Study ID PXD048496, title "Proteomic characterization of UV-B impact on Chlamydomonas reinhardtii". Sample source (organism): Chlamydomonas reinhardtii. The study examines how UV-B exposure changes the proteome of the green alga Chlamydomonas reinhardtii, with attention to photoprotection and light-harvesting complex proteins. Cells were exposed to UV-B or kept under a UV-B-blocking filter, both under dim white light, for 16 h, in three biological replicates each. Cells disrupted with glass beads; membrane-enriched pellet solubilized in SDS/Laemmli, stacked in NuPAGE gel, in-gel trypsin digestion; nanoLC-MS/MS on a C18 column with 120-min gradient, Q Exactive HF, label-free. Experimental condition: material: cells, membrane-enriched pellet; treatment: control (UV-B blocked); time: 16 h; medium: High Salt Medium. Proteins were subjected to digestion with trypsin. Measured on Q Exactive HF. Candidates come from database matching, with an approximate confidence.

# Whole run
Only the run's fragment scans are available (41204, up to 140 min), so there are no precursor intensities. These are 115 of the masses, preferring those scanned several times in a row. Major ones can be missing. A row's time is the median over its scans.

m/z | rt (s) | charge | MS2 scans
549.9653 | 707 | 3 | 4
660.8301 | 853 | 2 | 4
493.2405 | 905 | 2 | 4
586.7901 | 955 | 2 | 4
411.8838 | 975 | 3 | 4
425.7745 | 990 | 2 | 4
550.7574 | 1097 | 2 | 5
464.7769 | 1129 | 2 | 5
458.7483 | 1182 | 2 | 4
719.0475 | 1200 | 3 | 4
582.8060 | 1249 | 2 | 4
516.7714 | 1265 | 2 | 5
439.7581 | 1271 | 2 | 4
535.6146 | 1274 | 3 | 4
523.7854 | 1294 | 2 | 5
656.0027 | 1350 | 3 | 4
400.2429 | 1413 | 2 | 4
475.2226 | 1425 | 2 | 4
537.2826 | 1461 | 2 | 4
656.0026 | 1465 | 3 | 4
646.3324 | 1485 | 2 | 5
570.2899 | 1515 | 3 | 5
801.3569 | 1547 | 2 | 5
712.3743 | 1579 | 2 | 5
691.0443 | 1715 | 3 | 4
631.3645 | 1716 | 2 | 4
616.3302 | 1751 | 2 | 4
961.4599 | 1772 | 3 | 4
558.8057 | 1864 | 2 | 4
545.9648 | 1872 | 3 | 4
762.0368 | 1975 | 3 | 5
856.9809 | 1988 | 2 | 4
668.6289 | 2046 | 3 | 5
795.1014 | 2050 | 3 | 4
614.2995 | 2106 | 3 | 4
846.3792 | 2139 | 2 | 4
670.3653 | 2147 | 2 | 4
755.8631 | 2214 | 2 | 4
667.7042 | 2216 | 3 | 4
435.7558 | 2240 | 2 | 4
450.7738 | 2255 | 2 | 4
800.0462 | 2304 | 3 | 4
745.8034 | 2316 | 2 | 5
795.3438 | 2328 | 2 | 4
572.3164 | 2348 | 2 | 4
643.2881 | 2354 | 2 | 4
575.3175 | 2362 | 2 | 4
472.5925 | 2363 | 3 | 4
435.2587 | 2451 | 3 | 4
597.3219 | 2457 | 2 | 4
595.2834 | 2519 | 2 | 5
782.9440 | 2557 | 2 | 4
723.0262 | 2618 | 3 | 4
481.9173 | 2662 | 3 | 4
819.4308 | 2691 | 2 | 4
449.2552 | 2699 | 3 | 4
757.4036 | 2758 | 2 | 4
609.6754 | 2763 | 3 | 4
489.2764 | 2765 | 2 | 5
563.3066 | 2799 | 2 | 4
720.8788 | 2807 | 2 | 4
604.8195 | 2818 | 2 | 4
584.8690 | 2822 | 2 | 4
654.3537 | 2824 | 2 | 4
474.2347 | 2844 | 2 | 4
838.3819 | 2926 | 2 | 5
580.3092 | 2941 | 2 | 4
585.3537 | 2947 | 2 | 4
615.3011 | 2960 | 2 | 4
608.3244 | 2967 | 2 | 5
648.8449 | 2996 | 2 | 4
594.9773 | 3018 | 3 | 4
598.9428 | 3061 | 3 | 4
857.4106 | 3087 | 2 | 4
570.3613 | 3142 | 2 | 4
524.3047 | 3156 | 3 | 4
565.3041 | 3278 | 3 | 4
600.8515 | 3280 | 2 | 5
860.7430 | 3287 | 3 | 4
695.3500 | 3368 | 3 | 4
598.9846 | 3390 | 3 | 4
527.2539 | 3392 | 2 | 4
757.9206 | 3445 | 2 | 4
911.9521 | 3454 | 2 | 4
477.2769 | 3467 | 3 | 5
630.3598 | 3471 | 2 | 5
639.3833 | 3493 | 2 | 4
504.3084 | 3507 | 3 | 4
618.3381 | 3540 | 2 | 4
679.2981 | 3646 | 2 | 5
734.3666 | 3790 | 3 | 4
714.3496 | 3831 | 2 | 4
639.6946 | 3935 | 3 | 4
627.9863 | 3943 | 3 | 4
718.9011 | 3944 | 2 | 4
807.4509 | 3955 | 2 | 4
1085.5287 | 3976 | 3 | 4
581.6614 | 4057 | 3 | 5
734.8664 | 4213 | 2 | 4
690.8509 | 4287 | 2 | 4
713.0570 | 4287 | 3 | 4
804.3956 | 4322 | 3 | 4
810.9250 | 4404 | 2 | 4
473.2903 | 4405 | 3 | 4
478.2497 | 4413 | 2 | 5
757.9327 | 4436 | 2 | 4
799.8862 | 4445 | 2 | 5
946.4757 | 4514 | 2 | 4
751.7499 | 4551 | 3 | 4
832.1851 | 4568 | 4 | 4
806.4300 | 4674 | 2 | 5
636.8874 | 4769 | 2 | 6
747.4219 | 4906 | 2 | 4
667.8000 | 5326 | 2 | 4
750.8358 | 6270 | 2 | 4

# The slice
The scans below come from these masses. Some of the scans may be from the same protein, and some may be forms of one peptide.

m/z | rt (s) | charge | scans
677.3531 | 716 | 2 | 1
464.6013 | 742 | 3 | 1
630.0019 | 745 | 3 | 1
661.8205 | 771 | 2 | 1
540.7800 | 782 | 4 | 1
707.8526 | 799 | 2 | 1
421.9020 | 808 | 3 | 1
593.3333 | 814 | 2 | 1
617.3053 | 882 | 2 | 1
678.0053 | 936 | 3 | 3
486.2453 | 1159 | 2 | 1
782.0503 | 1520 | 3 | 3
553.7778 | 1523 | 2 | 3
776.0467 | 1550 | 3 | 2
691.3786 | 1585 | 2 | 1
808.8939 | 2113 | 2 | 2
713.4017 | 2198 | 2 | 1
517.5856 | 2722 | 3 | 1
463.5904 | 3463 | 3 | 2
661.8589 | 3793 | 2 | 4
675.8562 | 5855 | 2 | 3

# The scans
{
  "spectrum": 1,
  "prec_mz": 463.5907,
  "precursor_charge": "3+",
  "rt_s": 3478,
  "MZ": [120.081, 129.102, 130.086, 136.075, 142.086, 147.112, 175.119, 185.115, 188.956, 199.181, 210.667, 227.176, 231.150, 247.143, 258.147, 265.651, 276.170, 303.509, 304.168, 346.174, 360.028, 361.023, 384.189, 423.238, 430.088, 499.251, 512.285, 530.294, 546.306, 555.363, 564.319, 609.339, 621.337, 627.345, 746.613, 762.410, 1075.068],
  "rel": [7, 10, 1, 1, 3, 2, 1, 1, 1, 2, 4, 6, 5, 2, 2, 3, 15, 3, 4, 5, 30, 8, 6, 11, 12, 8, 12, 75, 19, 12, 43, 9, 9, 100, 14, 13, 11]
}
Candidate peptides:
#1 [Acetyl]-VFKFPTPPGTQK (90%)
Source protein: Chlorophyll a-b binding protein CP29 (Lhcb4, Q93WD2)
Fragment matches: 147.112 = y1, 530.294 = y5, 265.651 = y5²⁺, 627.345 = y6, 142.086 = b1, 564.319 = b4, 129.102 = y1-H2O, 130.086 = y1-NH3, 258.147 = y2-NH3, 512.285 = y5-H2O, 609.339 = y6-H2O, 546.306 = b4-H2O, 276.170 = internal-FK, 346.174 = internal-FPT, 384.189 = internal-PGTQ, 423.238 = internal-FKF, 120.081 = imm F

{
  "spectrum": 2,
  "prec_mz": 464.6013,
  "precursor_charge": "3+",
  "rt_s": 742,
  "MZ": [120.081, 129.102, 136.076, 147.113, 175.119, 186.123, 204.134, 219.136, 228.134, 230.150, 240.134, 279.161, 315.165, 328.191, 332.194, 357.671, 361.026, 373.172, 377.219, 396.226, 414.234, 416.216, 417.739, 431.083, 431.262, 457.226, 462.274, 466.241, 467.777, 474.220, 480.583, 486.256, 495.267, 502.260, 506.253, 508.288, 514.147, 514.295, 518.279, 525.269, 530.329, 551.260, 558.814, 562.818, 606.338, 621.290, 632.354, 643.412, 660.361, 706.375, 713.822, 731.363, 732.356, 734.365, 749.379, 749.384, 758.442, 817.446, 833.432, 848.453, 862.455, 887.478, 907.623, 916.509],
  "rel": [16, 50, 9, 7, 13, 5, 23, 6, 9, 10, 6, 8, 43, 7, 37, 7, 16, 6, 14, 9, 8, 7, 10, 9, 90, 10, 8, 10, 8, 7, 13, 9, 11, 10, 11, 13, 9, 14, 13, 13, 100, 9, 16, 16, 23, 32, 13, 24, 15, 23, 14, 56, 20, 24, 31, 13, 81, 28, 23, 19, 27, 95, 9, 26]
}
Candidate peptides:
#1 KFTKEDIVVQGK (99%)
Source protein: Uncharacterized protein (CHLRE_05g244950v5, A8I5F7)
Fragment matches: 147.113 = y1, 204.134 = y2, 332.194 = y3, 431.262 = y4, 530.329 = y5, 643.412 = y6, 758.442 = y7, 887.478 = y8, 508.288 = y9²⁺, 558.814 = y10²⁺, 632.354 = y11²⁺, 377.219 = b3, 749.384 = b6, 862.455 = b7, 129.102 = y1-H2O, 186.123 = y2-H2O, 315.165 = y3-NH3, 414.234 = y4-NH3, 731.363 = b6-H2O, 732.356 = b6-NH3, 228.134 = internal-VQ, 230.150 = internal-TK, 373.172 = internal-KED, 457.226 = internal-EDIV, 474.220 = internal-TKED, 486.256 = internal-KEDI, 120.081 = imm F

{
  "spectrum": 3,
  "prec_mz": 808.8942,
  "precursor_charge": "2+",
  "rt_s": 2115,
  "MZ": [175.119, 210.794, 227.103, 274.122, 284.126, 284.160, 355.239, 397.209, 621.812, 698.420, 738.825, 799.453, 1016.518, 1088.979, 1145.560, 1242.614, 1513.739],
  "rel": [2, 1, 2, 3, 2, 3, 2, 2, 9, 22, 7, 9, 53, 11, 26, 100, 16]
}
Candidate peptides:
#1 LC[Carbamidomethyl]TPEGC[Carbamidomethyl]TPEIALR (99%)
Source protein: Adenylosuccinate lyase (CHLRE_13g565450v5, A0A2K3CZ88)
Fragment matches: 175.119 = y1, 698.420 = y6, 1016.518 = y9, 1145.560 = y10, 1242.614 = y11, 621.812 = y11²⁺, 274.122 = b2, 227.103 = internal-PE, 284.126 = internal-PEG

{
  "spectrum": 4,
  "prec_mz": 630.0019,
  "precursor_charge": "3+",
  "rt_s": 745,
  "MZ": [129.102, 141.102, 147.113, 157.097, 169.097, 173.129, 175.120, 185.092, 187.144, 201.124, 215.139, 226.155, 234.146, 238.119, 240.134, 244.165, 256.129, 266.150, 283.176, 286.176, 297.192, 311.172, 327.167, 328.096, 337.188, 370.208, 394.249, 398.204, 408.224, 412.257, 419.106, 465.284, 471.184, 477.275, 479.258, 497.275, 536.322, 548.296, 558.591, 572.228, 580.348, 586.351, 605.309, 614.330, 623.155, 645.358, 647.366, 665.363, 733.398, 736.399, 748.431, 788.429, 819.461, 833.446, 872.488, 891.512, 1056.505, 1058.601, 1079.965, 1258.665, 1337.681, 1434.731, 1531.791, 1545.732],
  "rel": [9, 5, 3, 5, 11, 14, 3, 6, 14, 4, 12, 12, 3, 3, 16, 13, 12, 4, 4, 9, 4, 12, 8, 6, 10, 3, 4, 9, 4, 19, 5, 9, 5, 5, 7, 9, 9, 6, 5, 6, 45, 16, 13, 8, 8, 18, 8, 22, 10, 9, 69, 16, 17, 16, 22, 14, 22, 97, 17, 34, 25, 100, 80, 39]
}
Candidate peptides:
#1 TLAAPPPASSHAAAPAATASK (99%)
Source protein: Adenylosuccinate lyase (CHLRE_13g565450v5, A0A2K3CZ88)
Fragment matches: 147.113 = y1, 234.146 = y2, 548.296 = y6, 645.358 = y7, 1337.681 = y15, 1434.731 = y16, 1531.791 = y17, 215.139 = b2, 286.176 = b3, 129.102 = y1-H2O, 788.429 = b9-H2O, 187.144 = a2, 238.119 = internal-PAS-H2O, 240.134 = internal-AAP, 256.129 = internal-PAS, 266.150 = internal-APP, 311.172 = internal-AAAP, 337.188 = internal-AAPP

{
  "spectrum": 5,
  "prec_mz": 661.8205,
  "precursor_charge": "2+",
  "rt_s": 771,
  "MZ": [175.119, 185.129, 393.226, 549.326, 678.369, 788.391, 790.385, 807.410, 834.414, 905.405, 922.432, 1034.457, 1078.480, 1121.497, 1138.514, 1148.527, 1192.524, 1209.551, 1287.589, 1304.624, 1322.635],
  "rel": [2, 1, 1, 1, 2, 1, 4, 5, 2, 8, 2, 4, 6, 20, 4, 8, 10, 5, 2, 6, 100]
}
Candidate peptides:
#1 LASEDEERAFR (99%)
Source protein: Chlorophyll a-b binding protein CP29 (Lhcb4, Q93WD2)
Fragment matches: 175.119 = y1, 393.226 = y3, 549.326 = y4, 678.369 = y5, 807.410 = y6, 922.432 = y7, 1138.514 = y9, 1209.551 = y10, 185.129 = b2, 1148.527 = b10, 790.385 = y6-NH3, 905.405 = y7-NH3, 1034.457 = y8-NH3, 1121.497 = y9-NH3, 1192.524 = y10-NH3, 1322.635 = precursor

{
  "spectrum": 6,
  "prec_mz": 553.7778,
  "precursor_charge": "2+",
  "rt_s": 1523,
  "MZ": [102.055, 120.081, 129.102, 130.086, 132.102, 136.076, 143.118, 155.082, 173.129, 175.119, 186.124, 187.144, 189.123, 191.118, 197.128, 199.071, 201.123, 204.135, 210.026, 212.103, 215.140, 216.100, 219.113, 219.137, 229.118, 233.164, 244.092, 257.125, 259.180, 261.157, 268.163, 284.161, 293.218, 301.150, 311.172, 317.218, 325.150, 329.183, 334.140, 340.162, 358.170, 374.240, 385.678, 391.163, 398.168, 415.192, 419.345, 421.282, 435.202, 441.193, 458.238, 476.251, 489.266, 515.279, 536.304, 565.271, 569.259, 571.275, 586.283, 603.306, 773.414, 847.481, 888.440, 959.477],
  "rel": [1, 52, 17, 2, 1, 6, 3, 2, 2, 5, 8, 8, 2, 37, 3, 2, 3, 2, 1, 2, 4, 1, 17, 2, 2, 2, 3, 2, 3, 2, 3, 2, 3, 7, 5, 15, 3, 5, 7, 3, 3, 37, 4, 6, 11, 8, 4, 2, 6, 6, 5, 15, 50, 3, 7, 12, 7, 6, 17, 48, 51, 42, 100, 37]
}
Candidate peptides:
#1 FADGLNN[Deamidated]GKGL (99%)
Source protein: Chlorophyll a-b binding protein CP29 (Lhcb4, Q93WD2)
Fragment matches: 132.102 = y1, 189.123 = y2, 317.218 = y3, 374.240 = y4, 489.266 = y5, 603.306 = y6, 773.414 = y8, 888.440 = y9, 959.477 = y10, 219.113 = b2, 334.140 = b3, 391.163 = b4, 586.283 = y6-NH3, 191.118 = a2, 186.124 = internal-GK, 244.092 = internal-ADG, 301.150 = internal-N[Deamidated]GK, 358.170 = internal-N[Deamidated]GKG, 415.192 = internal-NN[Deamidated]GK, 120.081 = imm F

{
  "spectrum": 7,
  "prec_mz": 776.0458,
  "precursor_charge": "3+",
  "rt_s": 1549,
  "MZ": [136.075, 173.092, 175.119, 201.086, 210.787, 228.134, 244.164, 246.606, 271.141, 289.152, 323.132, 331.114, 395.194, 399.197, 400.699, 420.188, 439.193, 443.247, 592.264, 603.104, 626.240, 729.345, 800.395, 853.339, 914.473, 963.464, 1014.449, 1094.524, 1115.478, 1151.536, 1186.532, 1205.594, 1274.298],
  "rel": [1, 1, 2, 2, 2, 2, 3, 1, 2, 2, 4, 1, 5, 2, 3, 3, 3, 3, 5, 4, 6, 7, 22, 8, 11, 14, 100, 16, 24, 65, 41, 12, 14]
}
Candidate peptides:
#1 NNKGSVEAIVQATPD[Dehydrated]EVSSENR (30%)
#2 NNKGSVEAIVQATPDE[Dehydrated]VSSENR (5%)
#3 other (65%)
Same sequence; the site is what is uncertain.
Source protein: Chlorophyll a-b binding protein CP29 (Lhcb4, Q93WD2), if the peptide is right
Fragment matches for the first candidate: 175.119 = y1, 592.264 = y5, 1014.449 = y9, 1115.478 = y10, 1186.532 = y11, 729.345 = b7, 800.395 = b8, 400.699 = b8²⁺, 173.092 = internal-AT, 201.086 = internal-EA, 228.134 = internal-VQ

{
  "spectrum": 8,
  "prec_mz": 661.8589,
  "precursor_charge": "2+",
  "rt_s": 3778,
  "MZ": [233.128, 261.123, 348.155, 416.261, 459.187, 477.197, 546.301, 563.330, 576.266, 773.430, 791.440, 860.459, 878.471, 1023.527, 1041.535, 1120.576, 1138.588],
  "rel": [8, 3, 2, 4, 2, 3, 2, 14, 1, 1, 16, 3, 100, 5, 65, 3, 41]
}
Candidate peptides:
#1 LAPYSEVFGLAR (99%)
Source protein: Chlorophyll a-b binding protein CP29 (Lhcb4, Q93WD2)
Fragment matches: 416.261 = y4, 563.330 = y5, 791.440 = y7, 878.471 = y8, 1041.535 = y9, 1138.588 = y10, 546.301 = y5-NH3, 773.430 = y7-H2O, 860.459 = y8-H2O, 1023.527 = y9-H2O, 1120.576 = y10-H2O, 233.128 = internal-PY-CO, 261.123 = internal-PY, 348.155 = internal-PYS, 477.197 = internal-PYSE, 576.266 = internal-PYSEV

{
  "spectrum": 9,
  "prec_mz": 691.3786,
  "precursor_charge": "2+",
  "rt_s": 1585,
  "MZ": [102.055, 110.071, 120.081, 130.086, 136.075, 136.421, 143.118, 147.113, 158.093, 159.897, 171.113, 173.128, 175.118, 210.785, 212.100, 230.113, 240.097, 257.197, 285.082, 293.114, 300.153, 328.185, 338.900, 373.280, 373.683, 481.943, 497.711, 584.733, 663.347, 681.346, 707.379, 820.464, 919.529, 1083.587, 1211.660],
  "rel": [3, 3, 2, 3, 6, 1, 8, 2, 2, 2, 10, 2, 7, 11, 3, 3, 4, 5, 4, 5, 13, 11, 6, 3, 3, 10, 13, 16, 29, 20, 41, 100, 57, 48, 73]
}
Candidate peptides:
#1 AVEYVLKEQFR (99%)
Source protein: Adenylosuccinate lyase (CHLRE_13g565450v5, A0A2K3CZ88)
Fragment matches: 175.118 = y1, 707.379 = y5, 820.464 = y6, 919.529 = y7, 171.113 = b2, 300.153 = b3, 158.093 = y1-NH3, 143.118 = a2, 293.114 = internal-EY, 102.055 = imm E, 120.081 = imm F, 136.075 = imm Y

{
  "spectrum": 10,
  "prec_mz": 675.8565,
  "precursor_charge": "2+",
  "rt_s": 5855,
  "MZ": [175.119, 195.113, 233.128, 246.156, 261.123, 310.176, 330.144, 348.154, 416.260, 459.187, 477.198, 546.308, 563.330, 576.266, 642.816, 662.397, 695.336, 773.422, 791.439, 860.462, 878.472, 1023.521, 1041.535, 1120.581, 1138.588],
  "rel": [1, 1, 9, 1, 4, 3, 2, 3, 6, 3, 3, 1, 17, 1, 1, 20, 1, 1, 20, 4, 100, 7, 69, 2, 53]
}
Relative to scan 8, the neutral mass is about 28.00 Da heavier. Shared peaks include that scan's y4, y5, y7, y8, y9 and y10.
Candidate peptides:
#1 [Formyl]-LAPYSEVFGLAR (85%)
#2 other (15%)
Source protein: Chlorophyll a-b binding protein CP29 (Lhcb4, Q93WD2)
Fragment matches: 175.119 = y1, 246.156 = y2, 416.260 = y4, 563.330 = y5, 662.397 = y6, 791.439 = y7, 878.472 = y8, 1041.535 = y9, 1138.588 = y10, 310.176 = b3, 546.308 = y5-NH3, 773.422 = y7-H2O, 860.462 = y8-H2O, 1023.521 = y9-H2O, 1120.581 = y10-H2O, 195.113 = b2-H2O, 233.128 = internal-PY-CO, 261.123 = internal-PY, 330.144 = internal-PYS-H2O, 348.154 = internal-PYS, 477.198 = internal-PYSE, 576.266 = internal-PYSEV

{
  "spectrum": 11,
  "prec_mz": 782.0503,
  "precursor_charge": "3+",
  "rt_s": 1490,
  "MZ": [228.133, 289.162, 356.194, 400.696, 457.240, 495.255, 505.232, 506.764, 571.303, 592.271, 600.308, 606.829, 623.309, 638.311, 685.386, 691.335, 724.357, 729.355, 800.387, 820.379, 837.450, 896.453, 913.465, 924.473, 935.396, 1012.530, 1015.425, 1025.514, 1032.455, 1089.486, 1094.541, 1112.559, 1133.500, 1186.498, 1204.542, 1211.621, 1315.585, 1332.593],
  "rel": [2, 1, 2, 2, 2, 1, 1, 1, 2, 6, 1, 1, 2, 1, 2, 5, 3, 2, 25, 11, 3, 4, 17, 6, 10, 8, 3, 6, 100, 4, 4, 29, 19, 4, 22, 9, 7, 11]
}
Candidate peptides:
#1 NNKGSVEAIVQATPDEVSSENR (99%)
Source protein: Chlorophyll a-b binding protein CP29 (Lhcb4, Q93WD2)
Fragment matches: 289.162 = y2, 505.232 = y4, 592.271 = y5, 691.335 = y6, 820.379 = y7, 935.396 = y8, 1032.455 = y9, 1133.500 = y10, 1204.542 = y11, 1332.593 = y12, 600.308 = b6, 729.355 = b7, 800.387 = b8, 400.696 = b8²⁺, 913.465 = b9, 457.240 = b9²⁺, 1012.530 = b10, 1211.621 = b12, 1015.425 = y9-NH3, 1315.585 = y12-NH3, 896.453 = b9-NH3, 228.133 = internal-VQ

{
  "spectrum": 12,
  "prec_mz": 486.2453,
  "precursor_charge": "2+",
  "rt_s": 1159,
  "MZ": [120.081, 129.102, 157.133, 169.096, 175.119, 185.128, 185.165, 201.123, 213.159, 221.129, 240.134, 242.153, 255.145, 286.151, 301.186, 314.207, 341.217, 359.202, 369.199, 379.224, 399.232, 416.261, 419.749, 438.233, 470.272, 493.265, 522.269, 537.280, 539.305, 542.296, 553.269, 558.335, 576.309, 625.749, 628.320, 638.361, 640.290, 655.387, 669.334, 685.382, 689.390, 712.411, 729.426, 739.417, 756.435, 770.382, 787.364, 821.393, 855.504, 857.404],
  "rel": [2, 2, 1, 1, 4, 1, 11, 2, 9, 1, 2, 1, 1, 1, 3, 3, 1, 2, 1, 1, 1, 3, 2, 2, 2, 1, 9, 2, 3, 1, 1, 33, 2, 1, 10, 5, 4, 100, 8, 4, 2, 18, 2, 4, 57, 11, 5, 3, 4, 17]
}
Candidate peptides:
#1 LAFSDGYAK (90%)
Source protein: Starch synthase, chloroplastic/amyloplastic (CHLRE_17g721500v5, A0A2K3CQC6)
Fragment matches: 438.233 = y4, 553.269 = y5, 640.290 = y6, 787.364 = y7, 185.128 = b2, 129.102 = y1-H2O, 201.123 = y2-NH3, 157.133 = a2, 120.081 = imm F
Likely also present: LVTPAALQR (2+, m/z 484.80): 175.119 = y1, 213.159 = b2, 314.207 = b3, 416.261 = y3, 558.335 = y5, 655.387 = y6, 756.435 = y7, 855.504 = y8

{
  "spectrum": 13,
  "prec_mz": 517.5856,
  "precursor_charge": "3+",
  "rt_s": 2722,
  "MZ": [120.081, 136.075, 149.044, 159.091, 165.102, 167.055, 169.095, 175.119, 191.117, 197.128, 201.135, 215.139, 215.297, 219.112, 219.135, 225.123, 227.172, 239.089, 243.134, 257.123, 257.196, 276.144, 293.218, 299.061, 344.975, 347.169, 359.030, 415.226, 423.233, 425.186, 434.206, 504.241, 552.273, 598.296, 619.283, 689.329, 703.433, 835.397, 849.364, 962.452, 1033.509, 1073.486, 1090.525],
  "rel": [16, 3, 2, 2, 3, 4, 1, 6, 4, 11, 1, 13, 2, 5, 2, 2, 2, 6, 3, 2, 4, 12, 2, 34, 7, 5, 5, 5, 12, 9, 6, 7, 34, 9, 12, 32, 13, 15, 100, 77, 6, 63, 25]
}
Candidate peptides:
#1 ELAFQIC[Carbamidomethyl]HEFTR (99%)
Source protein: RNA helicase (CHLRE_17g719000v5, A8JIJ1)
Fragment matches: 175.119 = y1, 423.233 = y3, 552.273 = y4, 689.329 = y5, 849.364 = y6, 425.186 = y6²⁺, 962.452 = y7, 1090.525 = y8, 619.283 = y9²⁺, 243.134 = b2, 1073.486 = y8-NH3, 225.123 = b2-H2O, 215.139 = a2, 191.117 = internal-AF-CO, 219.112 = internal-AF, 347.169 = internal-AFQ, 120.081 = imm F

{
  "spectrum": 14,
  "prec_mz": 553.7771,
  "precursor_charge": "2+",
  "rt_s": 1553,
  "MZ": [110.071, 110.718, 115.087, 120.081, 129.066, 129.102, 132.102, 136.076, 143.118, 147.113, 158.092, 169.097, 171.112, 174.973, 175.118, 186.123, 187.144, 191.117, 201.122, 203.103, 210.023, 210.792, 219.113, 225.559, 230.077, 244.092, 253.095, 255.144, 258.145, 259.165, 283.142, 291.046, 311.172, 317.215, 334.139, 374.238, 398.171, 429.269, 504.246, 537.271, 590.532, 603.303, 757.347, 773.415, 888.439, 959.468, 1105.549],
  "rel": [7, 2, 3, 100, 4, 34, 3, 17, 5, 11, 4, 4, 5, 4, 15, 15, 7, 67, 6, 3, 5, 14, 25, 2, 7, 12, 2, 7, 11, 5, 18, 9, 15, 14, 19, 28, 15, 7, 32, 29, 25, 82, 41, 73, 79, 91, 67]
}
The same precursor as scan 6. The peaks in common include that scan's b3, y1, y3, y4, y6, y8, y9 and y10.
Candidate peptides:
#1 FADGLNN[Deamidated]GKGL (85%)
#2 FADGLN[Deamidated]NGKGL (10%)
Same sequence; the site is what is uncertain.
Source protein: Chlorophyll a-b binding protein CP29 (Lhcb4, Q93WD2)
Fragment matches for the first candidate: 132.102 = y1, 317.215 = y3, 374.238 = y4, 603.303 = y6, 773.415 = y8, 888.439 = y9, 959.468 = y10, 219.113 = b2, 334.139 = b3, 504.246 = b5, 171.112 = y2-H2O, 191.117 = a2, 186.123 = internal-GK, 230.077 = internal-NN[Deamidated], 244.092 = internal-ADG, 120.081 = imm F

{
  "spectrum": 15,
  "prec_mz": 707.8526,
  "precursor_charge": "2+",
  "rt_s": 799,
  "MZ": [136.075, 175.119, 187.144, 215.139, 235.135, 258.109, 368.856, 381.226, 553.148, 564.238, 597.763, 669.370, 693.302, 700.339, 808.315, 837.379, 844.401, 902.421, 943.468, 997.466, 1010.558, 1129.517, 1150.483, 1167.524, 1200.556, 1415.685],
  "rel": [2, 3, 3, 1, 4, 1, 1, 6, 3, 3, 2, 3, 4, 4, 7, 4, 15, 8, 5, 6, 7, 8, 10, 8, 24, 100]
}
Candidate peptides:
#1 TIAGEVGSSTMPHK (90%)
Source protein: Adenylosuccinate lyase (CHLRE_13g565450v5, A0A2K3CZ88)
Fragment matches: 381.226 = y3, 700.339 = y6, 844.401 = y8, 943.468 = y9, 1129.517 = y11, 1200.556 = y12, 215.139 = b2, 187.144 = a2, 258.109 = internal-AGE

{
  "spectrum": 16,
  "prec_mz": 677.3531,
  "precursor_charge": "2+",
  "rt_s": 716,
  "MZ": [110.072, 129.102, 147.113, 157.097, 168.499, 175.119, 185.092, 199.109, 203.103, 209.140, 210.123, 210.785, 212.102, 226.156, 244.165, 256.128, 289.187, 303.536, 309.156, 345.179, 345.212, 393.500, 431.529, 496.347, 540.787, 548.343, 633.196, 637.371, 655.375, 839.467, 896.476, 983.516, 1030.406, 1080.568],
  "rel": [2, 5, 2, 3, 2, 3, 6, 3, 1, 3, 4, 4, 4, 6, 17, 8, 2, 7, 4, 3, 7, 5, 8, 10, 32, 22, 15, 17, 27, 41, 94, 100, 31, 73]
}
Candidate peptides:
#1 ATTPSGPSPAAATPK (99%)
Source protein: Starch synthase, chloroplastic/amyloplastic (CHLRE_17g721500v5, A0A2K3CQC6)
Fragment matches: 147.113 = y1, 244.165 = y2, 345.212 = y3, 655.375 = y7, 839.467 = y9, 896.476 = y10, 983.516 = y11, 1080.568 = y12, 540.787 = y12²⁺, 129.102 = y1-H2O, 226.156 = y2-H2O, 637.371 = y7-H2O, 256.128 = b3-H2O, 157.097 = internal-PS-CO, 185.092 = internal-PS, 199.109 = internal-TP, 203.103 = internal-TT

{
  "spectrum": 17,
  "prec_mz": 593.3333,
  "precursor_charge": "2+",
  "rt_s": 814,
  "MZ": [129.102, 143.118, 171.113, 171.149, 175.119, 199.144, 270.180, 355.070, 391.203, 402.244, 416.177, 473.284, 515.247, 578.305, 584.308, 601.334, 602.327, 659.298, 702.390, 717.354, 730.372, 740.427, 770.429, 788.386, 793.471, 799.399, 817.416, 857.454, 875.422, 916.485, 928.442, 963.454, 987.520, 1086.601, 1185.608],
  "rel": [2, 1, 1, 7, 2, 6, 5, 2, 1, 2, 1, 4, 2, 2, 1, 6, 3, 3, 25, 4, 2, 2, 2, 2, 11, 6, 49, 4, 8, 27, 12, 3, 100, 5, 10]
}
Candidate peptides:
#1 VVAVDTQAVQR (99%)
Source protein: AP-1 complex subunit gamma (CHLRE_16g676650v5, A0A2K3CVC5)
Fragment matches: 175.119 = y1, 402.244 = y3, 473.284 = y4, 702.390 = y6, 817.416 = y7, 916.485 = y8, 987.520 = y9, 199.144 = b2, 270.180 = b3, 799.399 = y7-H2O, 171.149 = a2, 143.118 = internal-VA-CO, 171.113 = internal-VA, 416.177 = internal-DTQA

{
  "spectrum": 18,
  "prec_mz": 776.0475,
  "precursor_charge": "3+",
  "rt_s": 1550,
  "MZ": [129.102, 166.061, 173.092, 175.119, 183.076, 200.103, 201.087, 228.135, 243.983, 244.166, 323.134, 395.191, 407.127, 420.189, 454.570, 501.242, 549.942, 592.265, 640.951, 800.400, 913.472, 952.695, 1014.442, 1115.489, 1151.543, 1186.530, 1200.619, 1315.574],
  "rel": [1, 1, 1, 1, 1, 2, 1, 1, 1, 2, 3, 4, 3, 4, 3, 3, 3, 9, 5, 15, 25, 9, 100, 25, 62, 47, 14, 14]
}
Candidate peptides:
#1 NNKGSVEAIVQATPD[Dehydrated]EVSSENR (30%)
#2 NNKGSVEAIVQATPDE[Dehydrated]VSSENR (5%)
#3 other (65%)
Same sequence; the site is what is uncertain.
Source protein: Chlorophyll a-b binding protein CP29 (Lhcb4, Q93WD2), if the peptide is right
Fragment matches for the first candidate: 175.119 = y1, 592.265 = y5, 1014.442 = y9, 1115.489 = y10, 1186.530 = y11, 501.242 = b5, 800.400 = b8, 913.472 = b9, 173.092 = internal-AT, 183.076 = internal-EA-H2O, 200.103 = internal-QA, 201.087 = internal-EA, 228.135 = internal-VQ

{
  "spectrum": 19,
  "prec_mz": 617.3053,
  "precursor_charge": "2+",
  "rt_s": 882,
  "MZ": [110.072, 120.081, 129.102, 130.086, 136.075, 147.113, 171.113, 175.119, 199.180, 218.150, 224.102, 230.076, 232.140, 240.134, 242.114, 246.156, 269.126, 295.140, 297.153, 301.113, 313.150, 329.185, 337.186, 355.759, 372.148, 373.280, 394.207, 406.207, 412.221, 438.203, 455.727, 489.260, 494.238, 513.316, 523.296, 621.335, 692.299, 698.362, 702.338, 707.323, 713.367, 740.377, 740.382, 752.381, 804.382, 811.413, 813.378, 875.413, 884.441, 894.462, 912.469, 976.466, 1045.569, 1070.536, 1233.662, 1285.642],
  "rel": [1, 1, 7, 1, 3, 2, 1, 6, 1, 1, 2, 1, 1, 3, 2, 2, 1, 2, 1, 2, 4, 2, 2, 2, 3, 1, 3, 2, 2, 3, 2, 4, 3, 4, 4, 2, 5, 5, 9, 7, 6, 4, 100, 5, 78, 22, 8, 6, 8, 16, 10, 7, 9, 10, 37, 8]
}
Candidate peptides:
#1 VGTTAPAM[Oxidation]GAWR (99%)
Source protein: Starch synthase, chloroplastic/amyloplastic (CHLRE_17g721500v5, A0A2K3CQC6)
Fragment matches: 175.119 = y1, 489.260 = y4, 707.323 = y6, 804.382 = y7, 875.413 = y8, 976.466 = y9, 740.382 = y7-CH4SO, 912.469 = y9-CH4SO, 1070.536 = y11-CH4SO, 240.134 = b3-H2O, 412.221 = b5-H2O, 129.102 = a2

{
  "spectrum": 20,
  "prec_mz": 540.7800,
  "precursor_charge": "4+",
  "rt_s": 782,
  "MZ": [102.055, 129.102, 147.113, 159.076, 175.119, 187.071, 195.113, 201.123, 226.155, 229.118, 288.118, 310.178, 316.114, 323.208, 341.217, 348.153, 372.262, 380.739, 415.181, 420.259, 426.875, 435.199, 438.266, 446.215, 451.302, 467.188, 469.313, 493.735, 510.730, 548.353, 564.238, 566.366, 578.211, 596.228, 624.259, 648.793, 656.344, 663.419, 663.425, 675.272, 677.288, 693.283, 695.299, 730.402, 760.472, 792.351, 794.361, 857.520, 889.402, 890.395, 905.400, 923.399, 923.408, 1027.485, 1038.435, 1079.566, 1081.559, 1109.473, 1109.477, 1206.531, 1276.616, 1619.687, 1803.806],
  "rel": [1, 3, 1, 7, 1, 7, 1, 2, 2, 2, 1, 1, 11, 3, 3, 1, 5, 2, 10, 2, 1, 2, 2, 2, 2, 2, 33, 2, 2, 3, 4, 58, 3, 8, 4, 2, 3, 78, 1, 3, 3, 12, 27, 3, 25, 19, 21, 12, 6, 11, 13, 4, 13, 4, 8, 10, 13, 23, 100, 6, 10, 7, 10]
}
Candidate peptides:
#1 DAEVVEEEHAPPPPPPPPKK (99%)
Source protein: Uncharacterized protein (CHLRE_06g304350v5, A8IN92)
Fragment matches: 147.113 = y1, 372.262 = y3, 469.313 = y4, 566.366 = y5, 663.419 = y6, 760.472 = y7, 380.739 = y7²⁺, 857.520 = y8, 187.071 = b2, 316.114 = b3, 415.181 = b4, 1038.435 = b9, 1109.473 = b10, 1206.531 = b11, 129.102 = y1-H2O, 451.302 = y4-H2O, 159.076 = a2, 288.118 = a3, 195.113 = internal-PP, 201.123 = internal-EV-CO, 226.155 = internal-PK, 229.118 = internal-EV, 323.208 = internal-PPK, 420.259 = internal-PPPK, 435.199 = internal-EHAP, 467.188 = internal-EEHA, 102.055 = imm E

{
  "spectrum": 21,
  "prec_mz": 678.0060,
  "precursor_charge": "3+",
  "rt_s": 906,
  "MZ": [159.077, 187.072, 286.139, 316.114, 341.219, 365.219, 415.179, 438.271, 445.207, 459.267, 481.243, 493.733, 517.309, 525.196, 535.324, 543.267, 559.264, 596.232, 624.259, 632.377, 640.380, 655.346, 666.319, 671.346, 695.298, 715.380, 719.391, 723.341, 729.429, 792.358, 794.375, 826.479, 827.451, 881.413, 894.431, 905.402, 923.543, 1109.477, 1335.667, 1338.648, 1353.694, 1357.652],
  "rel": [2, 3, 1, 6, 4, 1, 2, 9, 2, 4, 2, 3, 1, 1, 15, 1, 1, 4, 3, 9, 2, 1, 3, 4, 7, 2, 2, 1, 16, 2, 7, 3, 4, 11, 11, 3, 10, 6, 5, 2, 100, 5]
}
Relative to scan 20, the neutral mass is about 128.09 Da lighter. Shared peaks include scan 20's b2, b3, b4 and b10. Shifted by that mass: scan 20's y4 to 341.219 (y3 here), y5 to 438.271 (y4 here), y6 to 535.324 (y5 here), y7 to 632.377 (y6 here), y8 to 729.429 (y7 here).
Candidate peptides:
#1 DAEVVEEEHAPPPPPPPPK (99%)
Source protein: Uncharacterized protein (CHLRE_06g304350v5, A8IN92)
Fragment matches: 341.219 = y3, 438.271 = y4, 535.324 = y5, 632.377 = y6, 729.429 = y7, 365.219 = y7²⁺, 826.479 = y8, 923.543 = y9, 187.072 = b2, 316.114 = b3, 415.179 = b4, 1109.477 = b10, 159.077 = a2, 525.196 = internal-EEEH

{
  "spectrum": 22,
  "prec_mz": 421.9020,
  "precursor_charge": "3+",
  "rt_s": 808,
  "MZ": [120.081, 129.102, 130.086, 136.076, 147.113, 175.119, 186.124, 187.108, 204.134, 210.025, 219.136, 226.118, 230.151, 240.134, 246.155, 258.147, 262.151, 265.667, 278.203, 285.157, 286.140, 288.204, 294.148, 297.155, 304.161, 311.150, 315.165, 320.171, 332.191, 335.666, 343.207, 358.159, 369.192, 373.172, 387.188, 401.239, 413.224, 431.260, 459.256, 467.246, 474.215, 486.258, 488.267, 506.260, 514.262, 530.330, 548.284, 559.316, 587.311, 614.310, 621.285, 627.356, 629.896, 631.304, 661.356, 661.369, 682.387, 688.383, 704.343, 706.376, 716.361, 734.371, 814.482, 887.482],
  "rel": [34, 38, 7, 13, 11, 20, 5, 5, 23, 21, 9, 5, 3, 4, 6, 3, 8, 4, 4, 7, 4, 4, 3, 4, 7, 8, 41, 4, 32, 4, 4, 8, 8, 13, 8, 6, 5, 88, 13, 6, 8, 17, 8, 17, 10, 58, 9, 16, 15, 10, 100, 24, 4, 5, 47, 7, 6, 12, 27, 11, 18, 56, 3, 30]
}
Compared with scan 2, this peptide measures about 128.10 Da lighter. The peaks in common include scan 2's y1, y2, y3, y4, y5 and y8. Moved by the same mass: that scan's b6 to 621.285 (b5 here), b7 to 734.371 (b6 here).
Candidate peptides:
#1 FTKEDIVVQGK (99%)
Source protein: Uncharacterized protein (CHLRE_05g244950v5, A8I5F7)
Fragment matches: 147.113 = y1, 204.134 = y2, 332.191 = y3, 431.260 = y4, 530.330 = y5, 265.667 = y5²⁺, 887.482 = y8, 506.260 = b4, 621.285 = b5, 311.150 = b5²⁺, 734.371 = b6, 129.102 = y1-H2O, 130.086 = y1-NH3, 186.124 = y2-H2O, 187.108 = y2-NH3, 315.165 = y3-NH3, 716.361 = b6-H2O, 706.376 = a6, 230.151 = internal-TK, 285.157 = internal-VQG, 358.159 = internal-EDI, 373.172 = internal-KED, 474.215 = internal-TKED, 486.258 = internal-KEDI, 120.081 = imm F

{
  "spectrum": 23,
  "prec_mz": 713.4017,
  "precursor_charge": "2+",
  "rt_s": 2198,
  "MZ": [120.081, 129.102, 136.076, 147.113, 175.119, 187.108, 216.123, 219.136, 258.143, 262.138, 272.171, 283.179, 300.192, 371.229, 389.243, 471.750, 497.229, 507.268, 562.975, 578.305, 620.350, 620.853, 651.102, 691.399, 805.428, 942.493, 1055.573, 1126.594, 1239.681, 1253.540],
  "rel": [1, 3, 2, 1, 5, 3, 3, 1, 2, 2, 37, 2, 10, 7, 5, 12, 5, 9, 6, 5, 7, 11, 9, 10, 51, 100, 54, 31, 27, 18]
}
Candidate peptides:
#1 SVLAIHNIAFQGR (99%)
Source protein: Starch synthase, chloroplastic/amyloplastic (CHLRE_17g721500v5, A0A2K3CQC6)
Fragment matches: 175.119 = y1, 507.268 = y4, 578.305 = y5, 805.428 = y7, 942.493 = y8, 471.750 = y8²⁺, 1055.573 = y9, 1239.681 = y11, 620.350 = y11²⁺, 187.108 = b2, 300.192 = b3, 371.229 = b4, 120.081 = imm F

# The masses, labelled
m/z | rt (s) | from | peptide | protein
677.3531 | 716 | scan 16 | ATTPSGPSPAAATPK | Starch synthase, chloroplastic/amyloplastic (A0A2K3CQC6)
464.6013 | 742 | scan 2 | KFTKEDIVVQGK | Uncharacterized protein (A8I5F7)
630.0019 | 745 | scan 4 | TLAAPPPASSHAAAPAATASK | Adenylosuccinate lyase (A0A2K3CZ88)
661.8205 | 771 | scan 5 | LASEDEERAFR | Lhcb4
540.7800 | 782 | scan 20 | DAEVVEEEHAPPPPPPPPKK | Uncharacterized protein (A8IN92)
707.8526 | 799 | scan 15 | TIAGEVGSSTMPHK | Adenylosuccinate lyase (A0A2K3CZ88)
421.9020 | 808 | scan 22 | FTKEDIVVQGK | Uncharacterized protein (A8I5F7)
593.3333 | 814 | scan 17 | VVAVDTQAVQR | AP-1 complex subunit gamma (A0A2K3CVC5)
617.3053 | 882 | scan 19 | VGTTAPAM[Oxidation]GAWR | Starch synthase, chloroplastic/amyloplastic (A0A2K3CQC6)
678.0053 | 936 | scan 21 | DAEVVEEEHAPPPPPPPPK | Uncharacterized protein (A8IN92)
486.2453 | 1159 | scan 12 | LAFSDGYAK | Starch synthase, chloroplastic/amyloplastic (A0A2K3CQC6)
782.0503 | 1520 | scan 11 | NNKGSVEAIVQATPDEVSSENR | Lhcb4
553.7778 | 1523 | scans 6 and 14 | FADGLNN[Deamidated]GKGL | Lhcb4
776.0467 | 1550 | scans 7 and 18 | NNKGSVEAIVQATPD[Dehydrated]EVSSENR (only a guess) | Lhcb4, if the peptide is right
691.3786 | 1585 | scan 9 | AVEYVLKEQFR | Adenylosuccinate lyase (A0A2K3CZ88)
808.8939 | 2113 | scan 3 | LC[Carbamidomethyl]TPEGC[Carbamidomethyl]TPEIALR | Adenylosuccinate lyase (A0A2K3CZ88)
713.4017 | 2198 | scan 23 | SVLAIHNIAFQGR | Starch synthase, chloroplastic/amyloplastic (A0A2K3CQC6)
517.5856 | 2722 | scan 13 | ELAFQIC[Carbamidomethyl]HEFTR | RNA helicase (A8JIJ1)
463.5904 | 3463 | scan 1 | [Acetyl]-VFKFPTPPGTQK | Lhcb4
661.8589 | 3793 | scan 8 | LAPYSEVFGLAR | Lhcb4
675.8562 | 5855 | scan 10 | [Formyl]-LAPYSEVFGLAR | Lhcb4

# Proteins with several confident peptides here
- Scans 1, 5, 6, 8, 10, 11 and 14: 5 peptides of Chlorophyll a-b binding protein CP29 (Lhcb4, Q93WD2). These scans cover residues 2-13, 99-132, 223-233 and 270-280 of its 280 residues. Scans 7 and 18 may belong here too.
- Scans 2 and 22: 2 peptides of Uncharacterized protein (CHLRE_05g244950v5, A8I5F7). These scans cover residues 49-60 of its 226 residues.
- Scans 3, 4, 9 and 15: 4 peptides of Adenylosuccinate lyase (CHLRE_13g565450v5, A0A2K3CZ88). These scans cover residues 41-61, 131-144, 158-168 and 351-364 of its 523 residues.
- Scans 12, 16, 19 and 23: 4 peptides of Starch synthase, chloroplastic/amyloplastic (CHLRE_17g721500v5, A0A2K3CQC6). These scans cover residues 241-253, 272-280 and 636-662 of its 726 residues.
- Scans 20 and 21: 2 peptides of Uncharacterized protein (CHLRE_06g304350v5, A8IN92). These scans cover residues 12-31 of its 148 residues.